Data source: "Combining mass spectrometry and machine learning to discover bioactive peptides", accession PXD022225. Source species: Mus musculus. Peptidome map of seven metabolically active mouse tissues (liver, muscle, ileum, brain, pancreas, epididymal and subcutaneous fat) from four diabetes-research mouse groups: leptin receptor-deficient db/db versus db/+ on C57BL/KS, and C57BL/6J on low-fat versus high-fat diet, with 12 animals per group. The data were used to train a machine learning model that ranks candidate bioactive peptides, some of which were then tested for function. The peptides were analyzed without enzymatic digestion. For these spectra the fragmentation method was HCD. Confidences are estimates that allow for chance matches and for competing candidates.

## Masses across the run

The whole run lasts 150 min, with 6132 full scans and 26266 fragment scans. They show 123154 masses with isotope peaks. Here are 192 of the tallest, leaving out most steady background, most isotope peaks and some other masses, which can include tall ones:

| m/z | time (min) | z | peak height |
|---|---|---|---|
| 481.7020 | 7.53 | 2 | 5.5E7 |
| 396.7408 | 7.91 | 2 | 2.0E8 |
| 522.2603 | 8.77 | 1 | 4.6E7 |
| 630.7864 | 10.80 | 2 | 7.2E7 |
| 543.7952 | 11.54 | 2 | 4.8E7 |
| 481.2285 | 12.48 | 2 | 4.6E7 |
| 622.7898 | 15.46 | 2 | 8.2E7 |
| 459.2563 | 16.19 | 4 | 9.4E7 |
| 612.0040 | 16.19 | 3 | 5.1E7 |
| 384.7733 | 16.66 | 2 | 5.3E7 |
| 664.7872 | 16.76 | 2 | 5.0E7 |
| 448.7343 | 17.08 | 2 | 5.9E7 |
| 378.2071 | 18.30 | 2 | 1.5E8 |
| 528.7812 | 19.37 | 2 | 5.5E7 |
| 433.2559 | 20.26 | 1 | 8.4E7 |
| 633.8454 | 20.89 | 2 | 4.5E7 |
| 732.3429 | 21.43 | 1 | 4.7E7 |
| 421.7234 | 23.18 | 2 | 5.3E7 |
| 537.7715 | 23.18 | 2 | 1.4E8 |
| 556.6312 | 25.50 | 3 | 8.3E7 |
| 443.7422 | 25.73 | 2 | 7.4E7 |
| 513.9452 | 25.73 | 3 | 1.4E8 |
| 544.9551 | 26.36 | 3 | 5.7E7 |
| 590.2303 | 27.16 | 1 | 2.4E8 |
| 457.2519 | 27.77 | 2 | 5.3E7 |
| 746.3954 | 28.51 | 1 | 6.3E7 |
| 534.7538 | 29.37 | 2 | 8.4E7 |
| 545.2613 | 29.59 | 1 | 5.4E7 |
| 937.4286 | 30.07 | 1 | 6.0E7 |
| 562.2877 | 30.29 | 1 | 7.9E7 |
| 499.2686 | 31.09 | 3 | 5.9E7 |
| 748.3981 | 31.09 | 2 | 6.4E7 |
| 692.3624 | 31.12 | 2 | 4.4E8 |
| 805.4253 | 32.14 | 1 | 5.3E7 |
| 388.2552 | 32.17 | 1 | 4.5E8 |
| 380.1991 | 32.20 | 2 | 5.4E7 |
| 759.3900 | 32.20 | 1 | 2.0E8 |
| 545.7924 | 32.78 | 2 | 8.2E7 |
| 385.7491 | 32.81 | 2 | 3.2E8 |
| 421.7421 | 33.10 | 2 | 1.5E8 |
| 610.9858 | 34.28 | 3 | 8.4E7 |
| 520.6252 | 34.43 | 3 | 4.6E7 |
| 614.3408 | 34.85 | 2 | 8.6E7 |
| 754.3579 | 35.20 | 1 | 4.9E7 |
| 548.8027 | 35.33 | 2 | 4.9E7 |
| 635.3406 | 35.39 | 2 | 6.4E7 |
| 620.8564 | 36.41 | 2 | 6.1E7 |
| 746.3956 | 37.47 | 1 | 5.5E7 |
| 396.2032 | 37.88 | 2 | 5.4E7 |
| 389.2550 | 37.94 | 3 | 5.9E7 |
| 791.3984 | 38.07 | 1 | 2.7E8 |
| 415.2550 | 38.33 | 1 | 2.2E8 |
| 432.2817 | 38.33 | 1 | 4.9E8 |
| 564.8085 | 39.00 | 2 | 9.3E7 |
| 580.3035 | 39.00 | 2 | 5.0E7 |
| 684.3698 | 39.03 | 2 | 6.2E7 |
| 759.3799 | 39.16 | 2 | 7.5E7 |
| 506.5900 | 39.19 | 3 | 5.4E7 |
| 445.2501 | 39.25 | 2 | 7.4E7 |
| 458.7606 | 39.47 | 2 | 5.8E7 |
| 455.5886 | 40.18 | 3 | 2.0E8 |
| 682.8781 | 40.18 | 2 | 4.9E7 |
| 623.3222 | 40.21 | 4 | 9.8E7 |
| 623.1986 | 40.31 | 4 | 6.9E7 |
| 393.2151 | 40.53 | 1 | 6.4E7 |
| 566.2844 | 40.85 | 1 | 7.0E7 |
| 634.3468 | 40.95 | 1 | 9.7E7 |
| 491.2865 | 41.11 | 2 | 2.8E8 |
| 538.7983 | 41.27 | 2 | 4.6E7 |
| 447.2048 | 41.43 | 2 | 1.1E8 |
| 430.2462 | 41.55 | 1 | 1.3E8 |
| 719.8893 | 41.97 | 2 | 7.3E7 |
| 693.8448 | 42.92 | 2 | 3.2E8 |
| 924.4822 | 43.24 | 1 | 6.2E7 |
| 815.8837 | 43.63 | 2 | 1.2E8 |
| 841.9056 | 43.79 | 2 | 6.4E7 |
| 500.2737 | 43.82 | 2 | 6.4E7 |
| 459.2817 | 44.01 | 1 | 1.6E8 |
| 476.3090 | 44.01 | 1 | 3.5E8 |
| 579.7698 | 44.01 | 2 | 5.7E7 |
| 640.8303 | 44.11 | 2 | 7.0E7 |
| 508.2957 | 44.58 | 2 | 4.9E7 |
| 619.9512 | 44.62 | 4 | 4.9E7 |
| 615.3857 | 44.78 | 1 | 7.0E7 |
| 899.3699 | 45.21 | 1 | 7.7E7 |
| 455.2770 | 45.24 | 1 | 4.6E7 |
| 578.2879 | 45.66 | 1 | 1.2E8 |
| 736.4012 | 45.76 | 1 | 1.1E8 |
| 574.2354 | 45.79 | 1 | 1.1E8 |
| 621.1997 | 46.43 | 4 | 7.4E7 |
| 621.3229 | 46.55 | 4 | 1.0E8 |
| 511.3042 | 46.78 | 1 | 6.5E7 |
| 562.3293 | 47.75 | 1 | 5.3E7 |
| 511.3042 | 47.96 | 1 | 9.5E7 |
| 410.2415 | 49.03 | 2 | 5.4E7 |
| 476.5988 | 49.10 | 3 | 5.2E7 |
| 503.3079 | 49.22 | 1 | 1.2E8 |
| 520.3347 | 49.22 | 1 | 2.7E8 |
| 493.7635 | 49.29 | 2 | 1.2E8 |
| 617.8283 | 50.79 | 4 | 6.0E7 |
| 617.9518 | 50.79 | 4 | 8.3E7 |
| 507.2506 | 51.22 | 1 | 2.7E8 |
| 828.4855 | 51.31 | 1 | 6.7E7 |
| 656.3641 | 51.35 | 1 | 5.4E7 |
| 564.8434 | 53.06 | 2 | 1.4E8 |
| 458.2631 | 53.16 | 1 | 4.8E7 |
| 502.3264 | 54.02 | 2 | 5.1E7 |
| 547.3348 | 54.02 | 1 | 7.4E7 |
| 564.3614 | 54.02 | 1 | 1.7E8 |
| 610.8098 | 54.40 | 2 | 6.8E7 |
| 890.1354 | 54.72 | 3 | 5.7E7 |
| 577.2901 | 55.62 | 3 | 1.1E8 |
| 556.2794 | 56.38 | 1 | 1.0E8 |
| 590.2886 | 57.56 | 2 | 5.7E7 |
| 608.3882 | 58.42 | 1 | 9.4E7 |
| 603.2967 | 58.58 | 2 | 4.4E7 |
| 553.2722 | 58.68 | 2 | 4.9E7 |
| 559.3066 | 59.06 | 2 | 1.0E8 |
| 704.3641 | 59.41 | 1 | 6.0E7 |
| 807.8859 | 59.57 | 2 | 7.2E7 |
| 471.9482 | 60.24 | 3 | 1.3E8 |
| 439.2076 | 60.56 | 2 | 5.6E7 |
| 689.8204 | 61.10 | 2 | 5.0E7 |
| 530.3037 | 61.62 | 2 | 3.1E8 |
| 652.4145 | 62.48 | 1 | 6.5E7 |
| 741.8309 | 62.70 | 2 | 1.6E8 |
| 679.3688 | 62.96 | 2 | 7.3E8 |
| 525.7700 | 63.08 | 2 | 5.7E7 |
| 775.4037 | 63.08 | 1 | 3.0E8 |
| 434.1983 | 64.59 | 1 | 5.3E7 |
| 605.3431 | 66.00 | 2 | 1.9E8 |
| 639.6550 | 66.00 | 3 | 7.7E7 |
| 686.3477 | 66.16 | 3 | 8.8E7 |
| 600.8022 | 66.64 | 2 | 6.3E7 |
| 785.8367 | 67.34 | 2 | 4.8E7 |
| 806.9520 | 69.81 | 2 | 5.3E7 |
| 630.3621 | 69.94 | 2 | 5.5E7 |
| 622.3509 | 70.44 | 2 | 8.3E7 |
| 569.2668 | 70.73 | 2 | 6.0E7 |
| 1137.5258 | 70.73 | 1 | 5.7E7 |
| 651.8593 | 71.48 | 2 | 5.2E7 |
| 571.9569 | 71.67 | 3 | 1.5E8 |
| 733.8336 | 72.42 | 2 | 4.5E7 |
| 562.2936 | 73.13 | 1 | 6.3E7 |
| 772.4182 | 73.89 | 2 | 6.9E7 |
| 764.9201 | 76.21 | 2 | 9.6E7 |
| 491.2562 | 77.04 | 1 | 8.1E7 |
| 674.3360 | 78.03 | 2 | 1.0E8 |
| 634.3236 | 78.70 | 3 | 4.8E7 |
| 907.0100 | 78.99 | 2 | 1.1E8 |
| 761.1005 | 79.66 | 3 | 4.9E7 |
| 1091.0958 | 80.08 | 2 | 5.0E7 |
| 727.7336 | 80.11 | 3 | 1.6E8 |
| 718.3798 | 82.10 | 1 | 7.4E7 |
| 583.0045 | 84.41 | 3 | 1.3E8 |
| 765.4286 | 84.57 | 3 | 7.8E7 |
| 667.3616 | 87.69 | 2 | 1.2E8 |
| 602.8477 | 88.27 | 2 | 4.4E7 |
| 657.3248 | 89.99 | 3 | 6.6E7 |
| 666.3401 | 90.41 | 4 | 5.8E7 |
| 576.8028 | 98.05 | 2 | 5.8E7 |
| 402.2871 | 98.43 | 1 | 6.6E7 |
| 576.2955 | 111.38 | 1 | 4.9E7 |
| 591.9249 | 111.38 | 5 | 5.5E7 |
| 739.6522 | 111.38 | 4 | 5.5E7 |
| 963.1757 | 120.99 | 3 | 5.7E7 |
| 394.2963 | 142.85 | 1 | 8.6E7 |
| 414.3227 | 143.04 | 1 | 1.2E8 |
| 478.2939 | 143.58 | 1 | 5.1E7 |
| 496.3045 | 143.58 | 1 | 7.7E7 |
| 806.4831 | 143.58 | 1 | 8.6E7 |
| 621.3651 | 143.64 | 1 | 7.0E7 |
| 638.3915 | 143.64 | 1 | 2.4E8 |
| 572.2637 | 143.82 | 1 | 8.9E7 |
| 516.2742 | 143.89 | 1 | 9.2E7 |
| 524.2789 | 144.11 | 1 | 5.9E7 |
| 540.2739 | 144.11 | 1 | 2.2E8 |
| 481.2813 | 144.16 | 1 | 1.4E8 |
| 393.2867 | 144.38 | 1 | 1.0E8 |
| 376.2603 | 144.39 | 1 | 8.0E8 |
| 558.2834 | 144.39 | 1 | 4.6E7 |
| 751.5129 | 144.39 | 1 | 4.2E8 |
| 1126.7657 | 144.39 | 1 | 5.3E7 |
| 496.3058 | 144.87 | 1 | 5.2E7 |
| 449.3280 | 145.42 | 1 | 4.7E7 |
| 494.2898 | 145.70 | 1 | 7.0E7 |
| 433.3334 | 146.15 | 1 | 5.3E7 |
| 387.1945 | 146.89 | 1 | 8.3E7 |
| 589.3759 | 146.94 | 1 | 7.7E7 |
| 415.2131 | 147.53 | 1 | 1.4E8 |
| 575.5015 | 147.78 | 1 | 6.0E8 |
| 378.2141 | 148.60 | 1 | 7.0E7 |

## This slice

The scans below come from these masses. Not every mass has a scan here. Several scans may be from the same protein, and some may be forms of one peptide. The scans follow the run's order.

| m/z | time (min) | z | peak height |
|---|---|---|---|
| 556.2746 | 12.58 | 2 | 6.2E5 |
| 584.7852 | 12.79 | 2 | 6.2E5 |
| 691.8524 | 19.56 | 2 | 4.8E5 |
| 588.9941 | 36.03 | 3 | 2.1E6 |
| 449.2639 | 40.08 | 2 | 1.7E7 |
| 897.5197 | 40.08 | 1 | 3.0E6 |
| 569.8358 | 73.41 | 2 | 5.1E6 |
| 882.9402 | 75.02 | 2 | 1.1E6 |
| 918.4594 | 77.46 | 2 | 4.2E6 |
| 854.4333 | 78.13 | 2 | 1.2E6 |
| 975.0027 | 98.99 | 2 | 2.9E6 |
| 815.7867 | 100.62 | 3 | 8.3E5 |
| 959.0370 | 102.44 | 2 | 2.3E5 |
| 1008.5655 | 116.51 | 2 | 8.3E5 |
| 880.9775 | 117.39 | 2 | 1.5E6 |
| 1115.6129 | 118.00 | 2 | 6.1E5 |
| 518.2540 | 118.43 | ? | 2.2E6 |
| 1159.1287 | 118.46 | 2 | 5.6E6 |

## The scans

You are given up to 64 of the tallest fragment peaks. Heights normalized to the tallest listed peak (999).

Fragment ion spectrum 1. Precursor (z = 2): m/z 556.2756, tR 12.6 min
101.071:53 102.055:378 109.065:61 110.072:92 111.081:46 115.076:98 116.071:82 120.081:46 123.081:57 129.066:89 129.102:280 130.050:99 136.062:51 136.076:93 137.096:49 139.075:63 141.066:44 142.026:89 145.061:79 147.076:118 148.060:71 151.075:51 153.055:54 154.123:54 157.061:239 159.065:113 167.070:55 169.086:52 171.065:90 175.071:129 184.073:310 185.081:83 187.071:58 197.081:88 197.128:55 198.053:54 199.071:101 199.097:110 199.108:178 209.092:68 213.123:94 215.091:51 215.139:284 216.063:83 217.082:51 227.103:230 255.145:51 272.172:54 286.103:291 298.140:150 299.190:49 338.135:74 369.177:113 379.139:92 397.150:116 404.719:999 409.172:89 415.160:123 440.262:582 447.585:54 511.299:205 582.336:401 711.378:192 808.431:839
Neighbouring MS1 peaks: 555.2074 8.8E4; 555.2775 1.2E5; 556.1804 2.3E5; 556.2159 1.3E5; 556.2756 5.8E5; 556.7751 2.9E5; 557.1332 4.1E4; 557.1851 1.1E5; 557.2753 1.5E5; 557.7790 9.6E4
Identified fragments: immonium E at 102.055, a(2) at 147.076, b(2)-H2O at 157.061, b(2) at 175.071, internal-SE-H2O at 199.071, internal-EP-CO at 199.108, internal-EP-H2O at 209.092, internal-SE at 217.082, internal-EP at 227.103, y(2)-NH3 at 255.145, y(2) at 272.172, b(3)-H2O at 286.103, internal-PEA at 298.140, internal-PEAA at 369.177, y(8)++ at 404.719, y(4) at 440.262, y(5) at 511.299, y(6) at 582.336, y(7) at 711.378, y(8) at 808.431
Leading candidate: SSEPEAAPAPR
Est. probability: 99%

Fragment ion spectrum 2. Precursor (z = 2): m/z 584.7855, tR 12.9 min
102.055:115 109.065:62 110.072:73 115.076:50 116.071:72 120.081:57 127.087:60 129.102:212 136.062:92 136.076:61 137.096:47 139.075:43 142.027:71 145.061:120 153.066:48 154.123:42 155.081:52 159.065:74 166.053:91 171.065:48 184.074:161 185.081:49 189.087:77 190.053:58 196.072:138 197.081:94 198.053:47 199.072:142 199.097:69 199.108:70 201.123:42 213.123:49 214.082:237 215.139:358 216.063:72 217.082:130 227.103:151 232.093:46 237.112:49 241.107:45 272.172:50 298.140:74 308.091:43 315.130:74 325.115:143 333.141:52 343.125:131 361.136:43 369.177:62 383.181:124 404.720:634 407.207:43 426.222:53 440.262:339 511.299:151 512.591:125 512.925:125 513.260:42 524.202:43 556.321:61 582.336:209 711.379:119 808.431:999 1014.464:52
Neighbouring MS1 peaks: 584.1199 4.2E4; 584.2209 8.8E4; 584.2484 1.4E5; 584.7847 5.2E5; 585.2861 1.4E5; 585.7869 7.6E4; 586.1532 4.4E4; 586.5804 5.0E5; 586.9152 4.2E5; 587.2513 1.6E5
Relative to scan 1, this peptide measures about 57.02 Da heavier. Recurring here: scan 1's y(2), y(4), y(5), y(6), y(7), y(8) and y(8)++. Moved by the same mass: that scan's b(2) to 232.093 (b(3) here).
Identified fragments: immonium E at 102.055, b(2) at 145.061, internal-SE-CO at 189.087, internal-SE-H2O at 199.072, internal-EP-CO at 199.108, b(3)-H2O at 214.082, internal-SE at 217.082, internal-EP at 227.103, b(3) at 232.093, y(2) at 272.172, internal-PEA at 298.140, a(4) at 333.141, b(4)-H2O at 343.125, b(4) at 361.136, internal-PEAA at 369.177, y(8)++ at 404.720, y(4) at 440.262, y(5) at 511.299, y(6) at 582.336, y(7) at 711.379, y(8) at 808.431
Leading candidate: GSSEPEAAPAPR
Est. probability: 99%

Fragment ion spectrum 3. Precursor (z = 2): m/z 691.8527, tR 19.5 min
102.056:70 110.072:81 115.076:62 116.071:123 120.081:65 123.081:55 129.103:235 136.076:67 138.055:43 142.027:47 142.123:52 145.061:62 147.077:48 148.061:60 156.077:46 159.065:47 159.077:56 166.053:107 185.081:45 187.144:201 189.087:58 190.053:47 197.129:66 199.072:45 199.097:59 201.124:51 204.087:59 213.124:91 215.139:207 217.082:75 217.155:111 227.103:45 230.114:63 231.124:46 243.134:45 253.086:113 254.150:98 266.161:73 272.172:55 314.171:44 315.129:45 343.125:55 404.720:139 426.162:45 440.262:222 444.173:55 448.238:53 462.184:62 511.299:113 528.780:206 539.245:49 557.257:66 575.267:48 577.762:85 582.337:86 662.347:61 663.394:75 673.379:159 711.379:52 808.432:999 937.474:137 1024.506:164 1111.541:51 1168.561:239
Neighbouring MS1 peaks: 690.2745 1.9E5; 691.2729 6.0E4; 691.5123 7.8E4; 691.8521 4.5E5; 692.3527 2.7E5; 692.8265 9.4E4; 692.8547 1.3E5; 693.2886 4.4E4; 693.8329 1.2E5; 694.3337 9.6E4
Relative to scan 2, the neutral mass is about 214.13 Da heavier. The peaks in common include scan 2's y(2), y(4), y(5), y(6), y(7), y(8) and y(8)++. Moved by the same mass: that scan's b(4) to 575.267 (b(6) here).
Identified fragments: immonium E at 102.056, internal-GS at 145.061, internal-TG at 159.077, a(2) at 187.144, internal-SE-CO at 189.087, b(2)-H2O at 197.129, internal-SE-H2O at 199.072, b(2) at 215.139, internal-SE at 217.082, internal-EP at 227.103, b(3)-H2O at 254.150, y(2) at 272.172, y(8)++ at 404.720, y(4) at 440.262, y(5) at 511.299, b(6)-H2O at 557.257, b(6) at 575.267, y(6) at 582.337, y(7) at 711.379, y(8) at 808.432, y(9) at 937.474, y(10) at 1024.506, y(12) at 1168.561
Leading candidate: LTGSSEPEAAPAPR
Est. probability: 99%

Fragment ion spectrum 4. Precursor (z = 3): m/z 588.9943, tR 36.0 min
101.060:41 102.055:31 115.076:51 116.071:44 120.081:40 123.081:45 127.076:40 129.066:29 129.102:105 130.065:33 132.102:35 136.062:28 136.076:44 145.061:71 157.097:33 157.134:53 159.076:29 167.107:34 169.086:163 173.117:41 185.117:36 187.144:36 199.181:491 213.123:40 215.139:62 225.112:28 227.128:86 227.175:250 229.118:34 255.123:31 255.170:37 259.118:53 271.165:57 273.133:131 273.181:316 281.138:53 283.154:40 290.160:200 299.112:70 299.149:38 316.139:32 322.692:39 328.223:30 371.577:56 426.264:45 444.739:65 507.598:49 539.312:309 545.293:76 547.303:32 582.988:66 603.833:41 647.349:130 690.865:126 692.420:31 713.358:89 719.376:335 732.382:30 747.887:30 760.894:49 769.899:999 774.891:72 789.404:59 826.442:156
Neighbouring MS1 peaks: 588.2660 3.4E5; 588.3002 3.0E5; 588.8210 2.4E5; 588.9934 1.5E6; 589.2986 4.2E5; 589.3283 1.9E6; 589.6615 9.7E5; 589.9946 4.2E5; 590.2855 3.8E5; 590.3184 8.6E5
Identified fragments: immonium E at 102.055, y(1) at 132.102, internal-GS at 145.061, internal-TG at 159.076, internal-LT-CO at 187.144, a(2) at 199.181, internal-LT at 215.139, b(2) at 227.175, b(3) at 328.223, y(8)++ at 426.264, y(10)++ at 539.312, precursor-H2O+++ at 582.988, y(11)++ at 603.833, y(12)++ at 647.349, y(13)++ at 690.865, y(6)-NH3 at 692.420, y(14)++ at 719.376, y(15)-H2O++ at 760.894, y(15)++ at 769.899, y(16)++ at 826.442
Leading candidate: ILTGSSEPEAAPAPRRL
Est. probability: 99%

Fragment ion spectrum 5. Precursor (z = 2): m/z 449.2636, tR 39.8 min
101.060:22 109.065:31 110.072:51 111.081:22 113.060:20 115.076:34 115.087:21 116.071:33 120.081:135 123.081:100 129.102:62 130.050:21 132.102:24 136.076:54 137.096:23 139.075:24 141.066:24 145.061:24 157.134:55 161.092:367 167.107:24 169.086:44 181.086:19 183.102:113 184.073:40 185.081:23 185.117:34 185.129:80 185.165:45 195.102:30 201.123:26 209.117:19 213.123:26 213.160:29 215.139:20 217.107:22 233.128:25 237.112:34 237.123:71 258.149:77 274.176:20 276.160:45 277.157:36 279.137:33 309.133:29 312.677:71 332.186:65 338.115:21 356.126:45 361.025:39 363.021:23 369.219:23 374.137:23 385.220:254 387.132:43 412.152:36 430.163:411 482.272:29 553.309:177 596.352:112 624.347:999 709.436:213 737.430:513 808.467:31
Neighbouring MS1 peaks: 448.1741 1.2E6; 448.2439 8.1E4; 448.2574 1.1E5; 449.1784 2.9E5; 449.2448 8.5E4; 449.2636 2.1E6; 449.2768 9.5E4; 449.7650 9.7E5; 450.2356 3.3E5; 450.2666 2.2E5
Identified fragments: internal-AL-CO at 157.134, y(2) at 161.092, internal-AL at 185.129, b(4)-NH3++ at 233.128, y(3) at 274.176, b(5)++ at 277.157, b(6)++ at 312.677, b(7)++ at 369.219, b(3) at 385.220, b(4) at 482.272, b(5) at 553.309, a(6) at 596.352, b(6) at 624.347, a(7) at 709.436, b(7) at 737.430, b(8) at 808.467
Leading candidate: RLDPAALAA
Est. probability: 99%

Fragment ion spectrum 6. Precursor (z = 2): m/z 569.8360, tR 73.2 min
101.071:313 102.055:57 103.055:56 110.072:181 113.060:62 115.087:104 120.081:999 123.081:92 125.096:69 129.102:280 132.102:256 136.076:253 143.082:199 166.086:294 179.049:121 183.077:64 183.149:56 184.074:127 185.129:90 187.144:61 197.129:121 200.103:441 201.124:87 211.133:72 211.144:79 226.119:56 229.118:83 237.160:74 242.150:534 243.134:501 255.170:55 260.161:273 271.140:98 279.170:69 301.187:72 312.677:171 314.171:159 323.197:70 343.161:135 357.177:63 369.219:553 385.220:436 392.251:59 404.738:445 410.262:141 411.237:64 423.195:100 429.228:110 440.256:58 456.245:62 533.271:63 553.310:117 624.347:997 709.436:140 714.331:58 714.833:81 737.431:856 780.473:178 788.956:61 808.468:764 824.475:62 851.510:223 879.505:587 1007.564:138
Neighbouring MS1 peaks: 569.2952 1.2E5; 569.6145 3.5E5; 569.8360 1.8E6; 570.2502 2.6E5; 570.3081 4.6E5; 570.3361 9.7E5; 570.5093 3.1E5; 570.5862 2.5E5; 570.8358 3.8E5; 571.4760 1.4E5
Against scan 5, this peptide measures about 241.14 Da heavier. Recurring here: that scan's b(3), b(5), b(6), b(6)++, b(7), b(7)++ and b(8).
Identified fragments: immonium Q at 101.071, internal-AA-CO at 115.087, y(1) at 132.102, internal-AA at 143.082, internal-AL at 185.129, internal-AQ at 200.103, internal-LD-CO at 201.124, internal-LD at 229.118, y(2)-H2O at 242.150, y(2)-NH3 at 243.134, y(2) at 260.161, internal-AAQ at 271.140, b(6)++ at 312.677, y(3)-NH3 at 314.171, b(7)++ at 369.219, b(3) at 385.220, b(8)++ at 404.738, b(9)++ at 440.256, b(5) at 553.310, b(6) at 624.347, a(7) at 709.436, b(7) at 737.431, a(8) at 780.473, b(8) at 808.468, a(9) at 851.510, b(9) at 879.505, b(10) at 1007.564
Leading candidate: RLDPAALAAQL
Est. probability: 98%

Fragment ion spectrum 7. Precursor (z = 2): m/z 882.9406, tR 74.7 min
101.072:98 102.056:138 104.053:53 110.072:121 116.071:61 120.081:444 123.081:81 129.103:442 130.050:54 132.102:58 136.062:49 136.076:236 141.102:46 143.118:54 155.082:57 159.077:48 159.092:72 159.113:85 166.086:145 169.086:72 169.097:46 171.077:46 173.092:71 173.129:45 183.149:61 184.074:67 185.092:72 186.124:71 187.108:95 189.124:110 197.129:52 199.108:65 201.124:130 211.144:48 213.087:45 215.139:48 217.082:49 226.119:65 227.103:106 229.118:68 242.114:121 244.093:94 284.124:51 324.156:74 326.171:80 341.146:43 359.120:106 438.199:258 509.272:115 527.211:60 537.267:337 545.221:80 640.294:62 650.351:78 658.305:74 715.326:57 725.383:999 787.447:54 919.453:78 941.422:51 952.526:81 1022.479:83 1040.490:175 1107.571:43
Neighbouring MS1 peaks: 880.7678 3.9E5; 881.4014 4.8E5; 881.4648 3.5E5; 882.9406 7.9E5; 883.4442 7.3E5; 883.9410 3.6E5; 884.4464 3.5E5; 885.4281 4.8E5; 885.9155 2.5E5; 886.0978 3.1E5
Identified fragments: immonium Q at 101.072, immonium E at 102.056, a(2) at 159.113, b(2)-H2O at 169.097, b(2) at 187.108, y(2) at 189.124, b(3)-H2O at 284.124, internal-PPE at 324.156, internal-PEV at 326.171, internal-PEN at 341.146, internal-DQD at 359.120, internal-PPEN at 438.199, b(5)-H2O at 527.211, internal-PPENV at 537.267, b(5) at 545.221, b(6)-H2O at 640.294, internal-PPENVL at 650.351, b(6) at 658.305, b(7) at 715.326, y(7) at 725.383, b(9) at 941.422, b(10)-H2O at 1022.479, b(10) at 1040.490, y(11) at 1107.571
Leading candidate: SVDQDLGPEVPPENVLG
Est. probability: 90%

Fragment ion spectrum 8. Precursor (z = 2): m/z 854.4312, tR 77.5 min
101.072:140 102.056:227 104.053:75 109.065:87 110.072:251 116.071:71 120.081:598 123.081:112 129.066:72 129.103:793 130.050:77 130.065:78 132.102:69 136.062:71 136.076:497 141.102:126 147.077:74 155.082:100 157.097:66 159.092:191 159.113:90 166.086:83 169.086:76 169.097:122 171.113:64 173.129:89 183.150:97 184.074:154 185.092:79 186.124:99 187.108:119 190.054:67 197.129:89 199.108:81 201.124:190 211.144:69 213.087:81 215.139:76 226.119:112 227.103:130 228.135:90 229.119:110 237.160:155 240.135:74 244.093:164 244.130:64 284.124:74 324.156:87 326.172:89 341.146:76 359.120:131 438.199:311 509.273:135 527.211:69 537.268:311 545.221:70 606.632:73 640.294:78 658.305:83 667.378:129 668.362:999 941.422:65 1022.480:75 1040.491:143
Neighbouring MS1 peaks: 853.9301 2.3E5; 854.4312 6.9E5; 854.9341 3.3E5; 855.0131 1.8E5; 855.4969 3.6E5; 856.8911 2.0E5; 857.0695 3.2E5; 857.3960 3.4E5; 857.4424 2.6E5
Against scan 7, the neutral mass is about 57.02 Da lighter. Recurring here: that scan's b(2), b(5), b(6), b(9) and b(10). Moved by the same mass: scan 7's y(2) to 132.102 (y(1) here), y(7) to 668.362 (y(6) here).
Identified fragments: immonium Q at 101.072, immonium E at 102.056, y(1) at 132.102, a(2) at 159.113, b(2)-H2O at 169.097, b(2) at 187.108, b(3)-H2O at 284.124, internal-PPE at 324.156, internal-PEV at 326.172, internal-PEN at 341.146, internal-DQD at 359.120, internal-PPEN at 438.199, b(5)-H2O at 527.211, internal-PPENV at 537.268, b(5) at 545.221, b(6)-H2O at 640.294, b(6) at 658.305, y(6) at 668.362, b(9) at 941.422, b(10)-H2O at 1022.480, b(10) at 1040.491
Leading candidate: SVDQDLGPEVPPENVL
Est. probability: 90%

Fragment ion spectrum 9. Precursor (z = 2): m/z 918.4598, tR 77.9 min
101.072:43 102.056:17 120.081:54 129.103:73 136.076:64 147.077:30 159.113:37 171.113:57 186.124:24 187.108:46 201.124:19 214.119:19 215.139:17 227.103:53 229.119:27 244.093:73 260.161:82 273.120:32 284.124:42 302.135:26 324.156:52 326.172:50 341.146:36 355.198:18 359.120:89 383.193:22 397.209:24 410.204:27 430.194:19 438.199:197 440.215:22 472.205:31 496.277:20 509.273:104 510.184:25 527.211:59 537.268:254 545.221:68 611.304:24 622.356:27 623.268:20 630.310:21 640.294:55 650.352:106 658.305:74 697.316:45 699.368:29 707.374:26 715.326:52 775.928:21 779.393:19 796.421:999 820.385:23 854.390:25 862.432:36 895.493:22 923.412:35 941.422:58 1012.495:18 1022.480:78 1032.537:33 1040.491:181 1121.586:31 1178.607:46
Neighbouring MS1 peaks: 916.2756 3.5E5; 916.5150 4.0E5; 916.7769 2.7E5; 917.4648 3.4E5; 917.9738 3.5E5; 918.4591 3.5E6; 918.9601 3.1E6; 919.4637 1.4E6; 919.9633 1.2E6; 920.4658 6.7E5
Relative to scan 7, this peptide measures about 71.04 Da heavier. The peaks in common include scan 7's b(2), b(5), b(6), b(7), b(9) and b(10). Moved by the same mass: that scan's y(2) to 260.161 (y(3) here), y(7) to 796.421 (y(8) here), y(11) to 1178.607 (y(12) here).
Identified fragments: immonium Q at 101.072, immonium E at 102.056, y(2) at 147.077, a(2) at 159.113, internal-LG at 171.113, internal-NV-CO at 186.124, b(2) at 187.108, internal-DL-CO at 201.124, internal-NV at 214.119, internal-PE at 227.103, internal-DL at 229.119, internal-DQ at 244.093, y(3) at 260.161, b(3)-H2O at 284.124, b(3) at 302.135, internal-PPE at 324.156, internal-PEV at 326.172, internal-PEN at 341.146, internal-DQD at 359.120, internal-DLGP at 383.193, internal-LGPE at 397.209, b(4) at 430.194, internal-PPEN at 438.199, internal-PENV at 440.215, internal-DQDL at 472.205, b(5)-H2O at 527.211, internal-PPENV at 537.268, b(5) at 545.221, a(6) at 630.310, b(6)-H2O at 640.294, internal-PPENVL at 650.352, b(6) at 658.305, b(7)-H2O at 697.316, y(7) at 699.368, b(7) at 715.326, y(8)-NH3 at 779.393, y(8) at 796.421, y(9) at 895.493, b(9)-H2O at 923.412, b(9) at 941.422, a(10) at 1012.495, b(10)-H2O at 1022.480, b(10) at 1040.491, y(11) at 1121.586, y(12) at 1178.607
Leading candidate: SVDQDLGPEVPPENVLGA
Est. probability: 99%

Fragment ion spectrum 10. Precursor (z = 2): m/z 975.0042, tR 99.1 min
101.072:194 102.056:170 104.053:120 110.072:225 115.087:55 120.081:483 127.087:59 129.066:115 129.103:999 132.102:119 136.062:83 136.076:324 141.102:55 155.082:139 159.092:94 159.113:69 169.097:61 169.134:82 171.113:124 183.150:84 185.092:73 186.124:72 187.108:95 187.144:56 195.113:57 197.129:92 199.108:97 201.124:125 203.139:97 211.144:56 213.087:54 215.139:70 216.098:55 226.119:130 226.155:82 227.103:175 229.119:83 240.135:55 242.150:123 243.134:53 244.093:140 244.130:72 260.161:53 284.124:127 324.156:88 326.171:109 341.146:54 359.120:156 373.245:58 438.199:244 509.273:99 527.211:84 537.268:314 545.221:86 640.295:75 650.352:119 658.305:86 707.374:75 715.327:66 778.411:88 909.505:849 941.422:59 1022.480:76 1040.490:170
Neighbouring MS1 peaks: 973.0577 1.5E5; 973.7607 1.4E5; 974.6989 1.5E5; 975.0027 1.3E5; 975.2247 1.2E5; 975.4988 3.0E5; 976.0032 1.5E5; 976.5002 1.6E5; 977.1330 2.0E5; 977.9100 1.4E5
Relative to scan 9, this peptide measures about 113.09 Da heavier. Shared peaks include scan 9's b(2), b(5), b(6), b(7), b(9) and b(10). Moved by the same mass: scan 9's y(2) to 260.161 (y(3) here), y(3) to 373.245 (y(4) here), y(8) to 909.505 (y(9) here).
Identified fragments: immonium Q at 101.072, immonium E at 102.056, y(1) at 132.102, a(2) at 159.113, b(2)-H2O at 169.097, b(2) at 187.108, y(2) at 203.139, y(3)-H2O at 242.150, y(3) at 260.161, b(3)-H2O at 284.124, internal-PPE at 324.156, internal-PEV at 326.171, internal-PEN at 341.146, internal-DQD at 359.120, y(4) at 373.245, internal-PPEN at 438.199, b(5)-H2O at 527.211, internal-PPENV at 537.268, b(5) at 545.221, b(6)-H2O at 640.295, internal-PPENVL at 650.352, b(6) at 658.305, b(7) at 715.327, y(9) at 909.505, b(9) at 941.422, b(10)-H2O at 1022.480, b(10) at 1040.490
Leading candidate: SVDQDLGPEVPPENVLGAL
Est. probability: 99%

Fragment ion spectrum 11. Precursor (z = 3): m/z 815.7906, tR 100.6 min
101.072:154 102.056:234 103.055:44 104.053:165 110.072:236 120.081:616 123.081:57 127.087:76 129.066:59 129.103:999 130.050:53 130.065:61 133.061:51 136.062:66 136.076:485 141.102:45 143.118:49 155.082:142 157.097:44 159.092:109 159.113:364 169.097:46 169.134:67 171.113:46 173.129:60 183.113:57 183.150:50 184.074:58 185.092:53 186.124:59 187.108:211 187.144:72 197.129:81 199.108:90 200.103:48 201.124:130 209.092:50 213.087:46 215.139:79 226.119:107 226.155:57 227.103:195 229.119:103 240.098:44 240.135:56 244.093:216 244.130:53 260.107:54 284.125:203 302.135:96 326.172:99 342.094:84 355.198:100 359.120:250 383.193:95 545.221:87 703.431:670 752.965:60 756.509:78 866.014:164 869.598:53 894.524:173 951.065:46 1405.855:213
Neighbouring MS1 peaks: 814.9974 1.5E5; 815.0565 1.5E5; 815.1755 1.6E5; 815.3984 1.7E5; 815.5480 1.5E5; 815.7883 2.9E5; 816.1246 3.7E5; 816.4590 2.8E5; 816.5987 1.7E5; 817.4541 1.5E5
Against scan 10, this peptide measures about 496.36 Da heavier. The peaks in common include scan 10's b(2) and b(5). Shifted by that mass: that scan's y(3) to 756.509 (y(7) here), y(4) to 869.598 (y(8) here), y(9) to 1405.855 (y(13) here).
Identified fragments: immonium Q at 101.072, immonium E at 102.056, y(1)-H2O at 129.103, a(2) at 159.113, b(2)-H2O at 169.097, b(2) at 187.108, b(3)-H2O at 284.125, b(3) at 302.135, internal-PEV at 326.172, internal-DQD at 359.120, internal-DLGP at 383.193, b(5) at 545.221, y(13)++ at 703.431, y(14)++ at 752.965, y(7) at 756.509, y(16)++ at 866.014, y(8) at 869.598, y(17)++ at 894.524, y(18)++ at 951.065, y(13) at 1405.855
Leading candidate: SVDQDLGPEVPPENVLGALLRVK
Est. probability: 90%

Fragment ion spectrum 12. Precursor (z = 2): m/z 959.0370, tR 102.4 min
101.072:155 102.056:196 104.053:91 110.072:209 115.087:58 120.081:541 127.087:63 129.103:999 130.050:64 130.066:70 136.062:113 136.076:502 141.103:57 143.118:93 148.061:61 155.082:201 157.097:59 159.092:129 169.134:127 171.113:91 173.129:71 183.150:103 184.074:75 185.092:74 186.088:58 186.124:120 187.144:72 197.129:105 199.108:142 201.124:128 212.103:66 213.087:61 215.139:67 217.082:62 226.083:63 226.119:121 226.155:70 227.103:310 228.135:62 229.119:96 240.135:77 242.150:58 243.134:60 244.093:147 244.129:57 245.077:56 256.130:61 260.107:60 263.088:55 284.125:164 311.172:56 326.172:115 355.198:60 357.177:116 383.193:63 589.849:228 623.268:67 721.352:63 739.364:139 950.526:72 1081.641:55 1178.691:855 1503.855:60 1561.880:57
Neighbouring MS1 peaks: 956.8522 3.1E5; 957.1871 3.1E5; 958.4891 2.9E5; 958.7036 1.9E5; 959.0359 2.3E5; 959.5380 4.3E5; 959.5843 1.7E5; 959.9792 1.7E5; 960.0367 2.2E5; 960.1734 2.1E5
Identified fragments: a(1) at 101.072, immonium E at 102.056, b(2)-H2O at 226.083, internal-LGA at 242.150, b(2) at 244.093, internal-GPE at 284.125, internal-PEV at 326.172, b(3) at 357.177, internal-DLGP at 383.193, y(11)++ at 589.849, b(6)-NH3 at 623.268, b(7)-H2O at 721.352, b(7) at 739.364, y(10) at 1081.641, y(11) at 1178.691, y(14) at 1503.855
Leading candidate: QDLGPEVPPENVLGALLR
Est. probability: 90%

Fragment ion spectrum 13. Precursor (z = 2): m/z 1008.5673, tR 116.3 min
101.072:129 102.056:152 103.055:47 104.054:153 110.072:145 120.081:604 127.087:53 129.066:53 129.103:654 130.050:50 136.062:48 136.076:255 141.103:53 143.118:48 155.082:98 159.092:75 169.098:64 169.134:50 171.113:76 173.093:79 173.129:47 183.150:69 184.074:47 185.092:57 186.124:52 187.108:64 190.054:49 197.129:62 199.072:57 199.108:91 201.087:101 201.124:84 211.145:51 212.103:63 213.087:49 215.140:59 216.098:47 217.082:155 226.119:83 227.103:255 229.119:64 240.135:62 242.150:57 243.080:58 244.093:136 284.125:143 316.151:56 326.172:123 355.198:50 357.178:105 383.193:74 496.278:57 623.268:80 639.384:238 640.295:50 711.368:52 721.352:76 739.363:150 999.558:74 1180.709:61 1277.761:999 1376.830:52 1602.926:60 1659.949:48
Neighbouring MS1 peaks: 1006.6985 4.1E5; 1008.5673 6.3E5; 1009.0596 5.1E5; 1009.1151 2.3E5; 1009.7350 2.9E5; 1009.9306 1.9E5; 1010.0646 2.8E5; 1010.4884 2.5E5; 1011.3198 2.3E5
Compared with scan 12, the neutral mass is about 99.06 Da heavier. Shared peaks include that scan's b(2), b(3) and b(7). Shifted by that mass, divided by the ion's charge: scan 12's y(10) to 1180.709 (y(11) here), y(11) to 1277.761 (y(12) here), y(11)++ to 639.384 (y(12)++ here), y(14) to 1602.926 (y(15) here).
Identified fragments: a(1) at 101.072, immonium E at 102.056, a(2) at 216.098, internal-LGA at 242.150, b(2) at 244.093, internal-GPE at 284.125, internal-PEV at 326.172, b(3) at 357.178, internal-DLGP at 383.193, b(6)-NH3 at 623.268, y(12)++ at 639.384, b(6) at 640.295, a(7) at 711.368, b(7)-H2O at 721.352, b(7) at 739.363, precursor-H2O++ at 999.558, y(11) at 1180.709, y(12) at 1277.761, y(13) at 1376.830, y(15) at 1602.926, y(16) at 1659.949
Leading candidate: QDLGPEVPPENVLGALLRV
Est. probability: 90%

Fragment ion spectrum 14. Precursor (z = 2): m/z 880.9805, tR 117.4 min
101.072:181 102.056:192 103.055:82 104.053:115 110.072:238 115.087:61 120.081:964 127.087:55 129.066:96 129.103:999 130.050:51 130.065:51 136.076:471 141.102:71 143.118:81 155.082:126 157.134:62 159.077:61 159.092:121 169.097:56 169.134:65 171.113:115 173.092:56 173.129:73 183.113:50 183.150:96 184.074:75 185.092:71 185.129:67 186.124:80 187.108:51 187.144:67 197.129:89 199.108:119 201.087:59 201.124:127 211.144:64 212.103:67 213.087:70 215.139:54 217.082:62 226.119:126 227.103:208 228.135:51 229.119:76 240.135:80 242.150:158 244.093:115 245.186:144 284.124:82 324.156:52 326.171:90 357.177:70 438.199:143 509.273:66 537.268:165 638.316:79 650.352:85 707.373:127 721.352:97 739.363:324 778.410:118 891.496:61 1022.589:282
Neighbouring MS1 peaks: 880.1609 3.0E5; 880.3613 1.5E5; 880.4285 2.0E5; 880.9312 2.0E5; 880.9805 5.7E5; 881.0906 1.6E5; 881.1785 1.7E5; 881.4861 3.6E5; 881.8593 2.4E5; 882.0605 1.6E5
Compared with scan 12, the neutral mass is about 156.11 Da lighter. Recurring here: that scan's b(2), b(3) and b(7). Moved by the same mass: that scan's y(11) to 1022.589 (y(10) here).
Identified fragments: a(1) at 101.072, immonium E at 102.056, b(2) at 244.093, y(2) at 245.186, b(3) at 357.177, b(7)-H2O at 721.352, b(7) at 739.363, y(10) at 1022.589
Leading candidate: QDLGPEVPPENVLGALL
Est. probability: 90%

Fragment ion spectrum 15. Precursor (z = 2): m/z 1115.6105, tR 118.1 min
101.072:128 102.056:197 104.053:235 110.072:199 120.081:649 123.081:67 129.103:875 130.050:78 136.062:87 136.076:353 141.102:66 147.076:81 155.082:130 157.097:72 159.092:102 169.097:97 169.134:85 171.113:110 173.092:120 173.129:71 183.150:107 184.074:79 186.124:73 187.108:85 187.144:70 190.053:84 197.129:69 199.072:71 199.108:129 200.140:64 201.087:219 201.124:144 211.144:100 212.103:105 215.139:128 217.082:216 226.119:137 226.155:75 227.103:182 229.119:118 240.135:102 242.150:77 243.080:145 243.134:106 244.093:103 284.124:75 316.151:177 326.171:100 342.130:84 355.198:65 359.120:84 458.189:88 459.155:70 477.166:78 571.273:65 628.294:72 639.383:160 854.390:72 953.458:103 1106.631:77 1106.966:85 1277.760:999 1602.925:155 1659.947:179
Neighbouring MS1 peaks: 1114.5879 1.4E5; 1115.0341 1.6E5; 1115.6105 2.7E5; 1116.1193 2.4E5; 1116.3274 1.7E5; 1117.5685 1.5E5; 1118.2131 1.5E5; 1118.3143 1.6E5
Relative to scan 13, the neutral mass is about 214.09 Da heavier. Recurring here: that scan's y(12), y(12)++, y(15) and y(16). Shifted by that mass: scan 13's b(2) to 458.189 (b(4) here), b(3) to 571.273 (b(5) here), b(6) to 854.390 (b(8) here), b(7) to 953.458 (b(9) here).
Identified fragments: immonium Q at 101.072, immonium E at 102.056, a(2) at 187.108, internal-LGA at 242.150, internal-GPE at 284.124, internal-PEV at 326.171, internal-DQD at 359.120, b(4) at 458.189, b(5) at 571.273, b(6) at 628.294, y(12)++ at 639.383, b(8) at 854.390, b(9) at 953.458, y(12) at 1277.760, y(15) at 1602.925, y(16) at 1659.947
Leading candidate: VDQDLGPEVPPENVLGALLRV
Est. probability: 90%

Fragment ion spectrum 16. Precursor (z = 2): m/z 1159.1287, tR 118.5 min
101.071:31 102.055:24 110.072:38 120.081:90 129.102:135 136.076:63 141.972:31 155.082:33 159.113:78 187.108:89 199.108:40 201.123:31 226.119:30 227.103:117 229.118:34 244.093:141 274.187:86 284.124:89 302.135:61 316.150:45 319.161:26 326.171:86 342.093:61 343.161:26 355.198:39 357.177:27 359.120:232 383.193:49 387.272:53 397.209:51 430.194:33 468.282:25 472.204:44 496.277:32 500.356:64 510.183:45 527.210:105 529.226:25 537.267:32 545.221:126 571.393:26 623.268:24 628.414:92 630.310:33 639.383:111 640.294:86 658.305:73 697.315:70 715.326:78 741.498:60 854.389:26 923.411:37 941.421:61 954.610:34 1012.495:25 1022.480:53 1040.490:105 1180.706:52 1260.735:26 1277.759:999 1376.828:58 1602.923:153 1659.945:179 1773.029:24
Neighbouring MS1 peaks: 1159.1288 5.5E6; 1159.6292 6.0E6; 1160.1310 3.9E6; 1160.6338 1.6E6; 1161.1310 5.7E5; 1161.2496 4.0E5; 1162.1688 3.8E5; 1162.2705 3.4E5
Compared with scan 15, the neutral mass is about 87.04 Da heavier. Recurring here: scan 15's y(12), y(12)++, y(15) and y(16). Shifted by that mass: scan 15's b(4) to 545.221 (b(5) here), b(5) to 658.305 (b(6) here), b(6) to 715.326 (b(7) here), b(8) to 941.421 (b(9) here), b(9) to 1040.490 (b(10) here).
Identified fragments: immonium Q at 101.071, immonium E at 102.055, internal-GP at 155.082, a(2) at 159.113, b(2) at 187.108, internal-PE-CO at 199.108, internal-DL-CO at 201.123, internal-PE at 227.103, internal-DL at 229.118, internal-DQ at 244.093, y(2) at 274.187, b(3)-H2O at 284.124, b(3) at 302.135, internal-PEV at 326.171, internal-VDQ at 343.161, internal-QDL at 357.177, internal-DQD at 359.120, internal-DLGP at 383.193, y(3) at 387.272, internal-LGPE at 397.209, b(4) at 430.194, internal-DQDL at 472.204, y(4) at 500.356, b(5)-H2O at 527.210, internal-PPENV at 537.267, b(5) at 545.221, y(5) at 571.393, y(6) at 628.414, a(6) at 630.310, y(12)++ at 639.383, b(6)-H2O at 640.294, b(6) at 658.305, b(7)-H2O at 697.315, b(7) at 715.326, y(7) at 741.498, b(9)-H2O at 923.411, b(9) at 941.421, y(9) at 954.610, a(10) at 1012.495, b(10)-H2O at 1022.480, b(10) at 1040.490, y(11) at 1180.706, y(12)-NH3 at 1260.735, y(12) at 1277.759, y(13) at 1376.828, y(15) at 1602.923, y(16) at 1659.945, y(17) at 1773.029
Leading candidate: SVDQDLGPEVPPENVLGALLRV
Est. probability: 99%

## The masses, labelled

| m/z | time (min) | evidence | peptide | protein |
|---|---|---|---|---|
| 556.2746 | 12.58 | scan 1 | SSEPEAAPAPR | Pcsk1n |
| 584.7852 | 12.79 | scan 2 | GSSEPEAAPAPR | Pcsk1n |
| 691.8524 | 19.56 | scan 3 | LTGSSEPEAAPAPR | Pcsk1n |
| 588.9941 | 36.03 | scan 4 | ILTGSSEPEAAPAPRRL | Pcsk1n |
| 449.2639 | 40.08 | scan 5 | RLDPAALAA | Pcsk1n |
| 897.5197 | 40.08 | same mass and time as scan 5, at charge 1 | RLDPAALAA | Pcsk1n |
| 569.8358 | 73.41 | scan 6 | RLDPAALAAQL | Pcsk1n |
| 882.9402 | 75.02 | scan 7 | SVDQDLGPEVPPENVLG | Pcsk1n |
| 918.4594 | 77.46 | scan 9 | SVDQDLGPEVPPENVLGA | Pcsk1n |
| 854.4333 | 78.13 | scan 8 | SVDQDLGPEVPPENVL | Pcsk1n |
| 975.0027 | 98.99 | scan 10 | SVDQDLGPEVPPENVLGAL | Pcsk1n |
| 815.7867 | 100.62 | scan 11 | SVDQDLGPEVPPENVLGALLRVK | Pcsk1n |
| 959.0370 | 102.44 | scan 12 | QDLGPEVPPENVLGALLR | Pcsk1n |
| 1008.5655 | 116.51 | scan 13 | QDLGPEVPPENVLGALLRV | Pcsk1n |
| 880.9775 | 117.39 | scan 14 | QDLGPEVPPENVLGALL | Pcsk1n |
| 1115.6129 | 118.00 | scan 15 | VDQDLGPEVPPENVLGALLRV | Pcsk1n |
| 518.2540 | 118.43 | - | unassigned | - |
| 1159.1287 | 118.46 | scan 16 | SVDQDLGPEVPPENVLGALLRV | Pcsk1n |

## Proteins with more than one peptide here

- Scans 1, 2, 3, 4, 5, 6, 7, 8, 9, 10, 11, 12, 13, 14, 15 and 16: 16 peptides of ProSAAS (Pcsk1n, Q9QXV0). These scans cover residues 144-154, 200-216 and 219-241 of its 258 residues.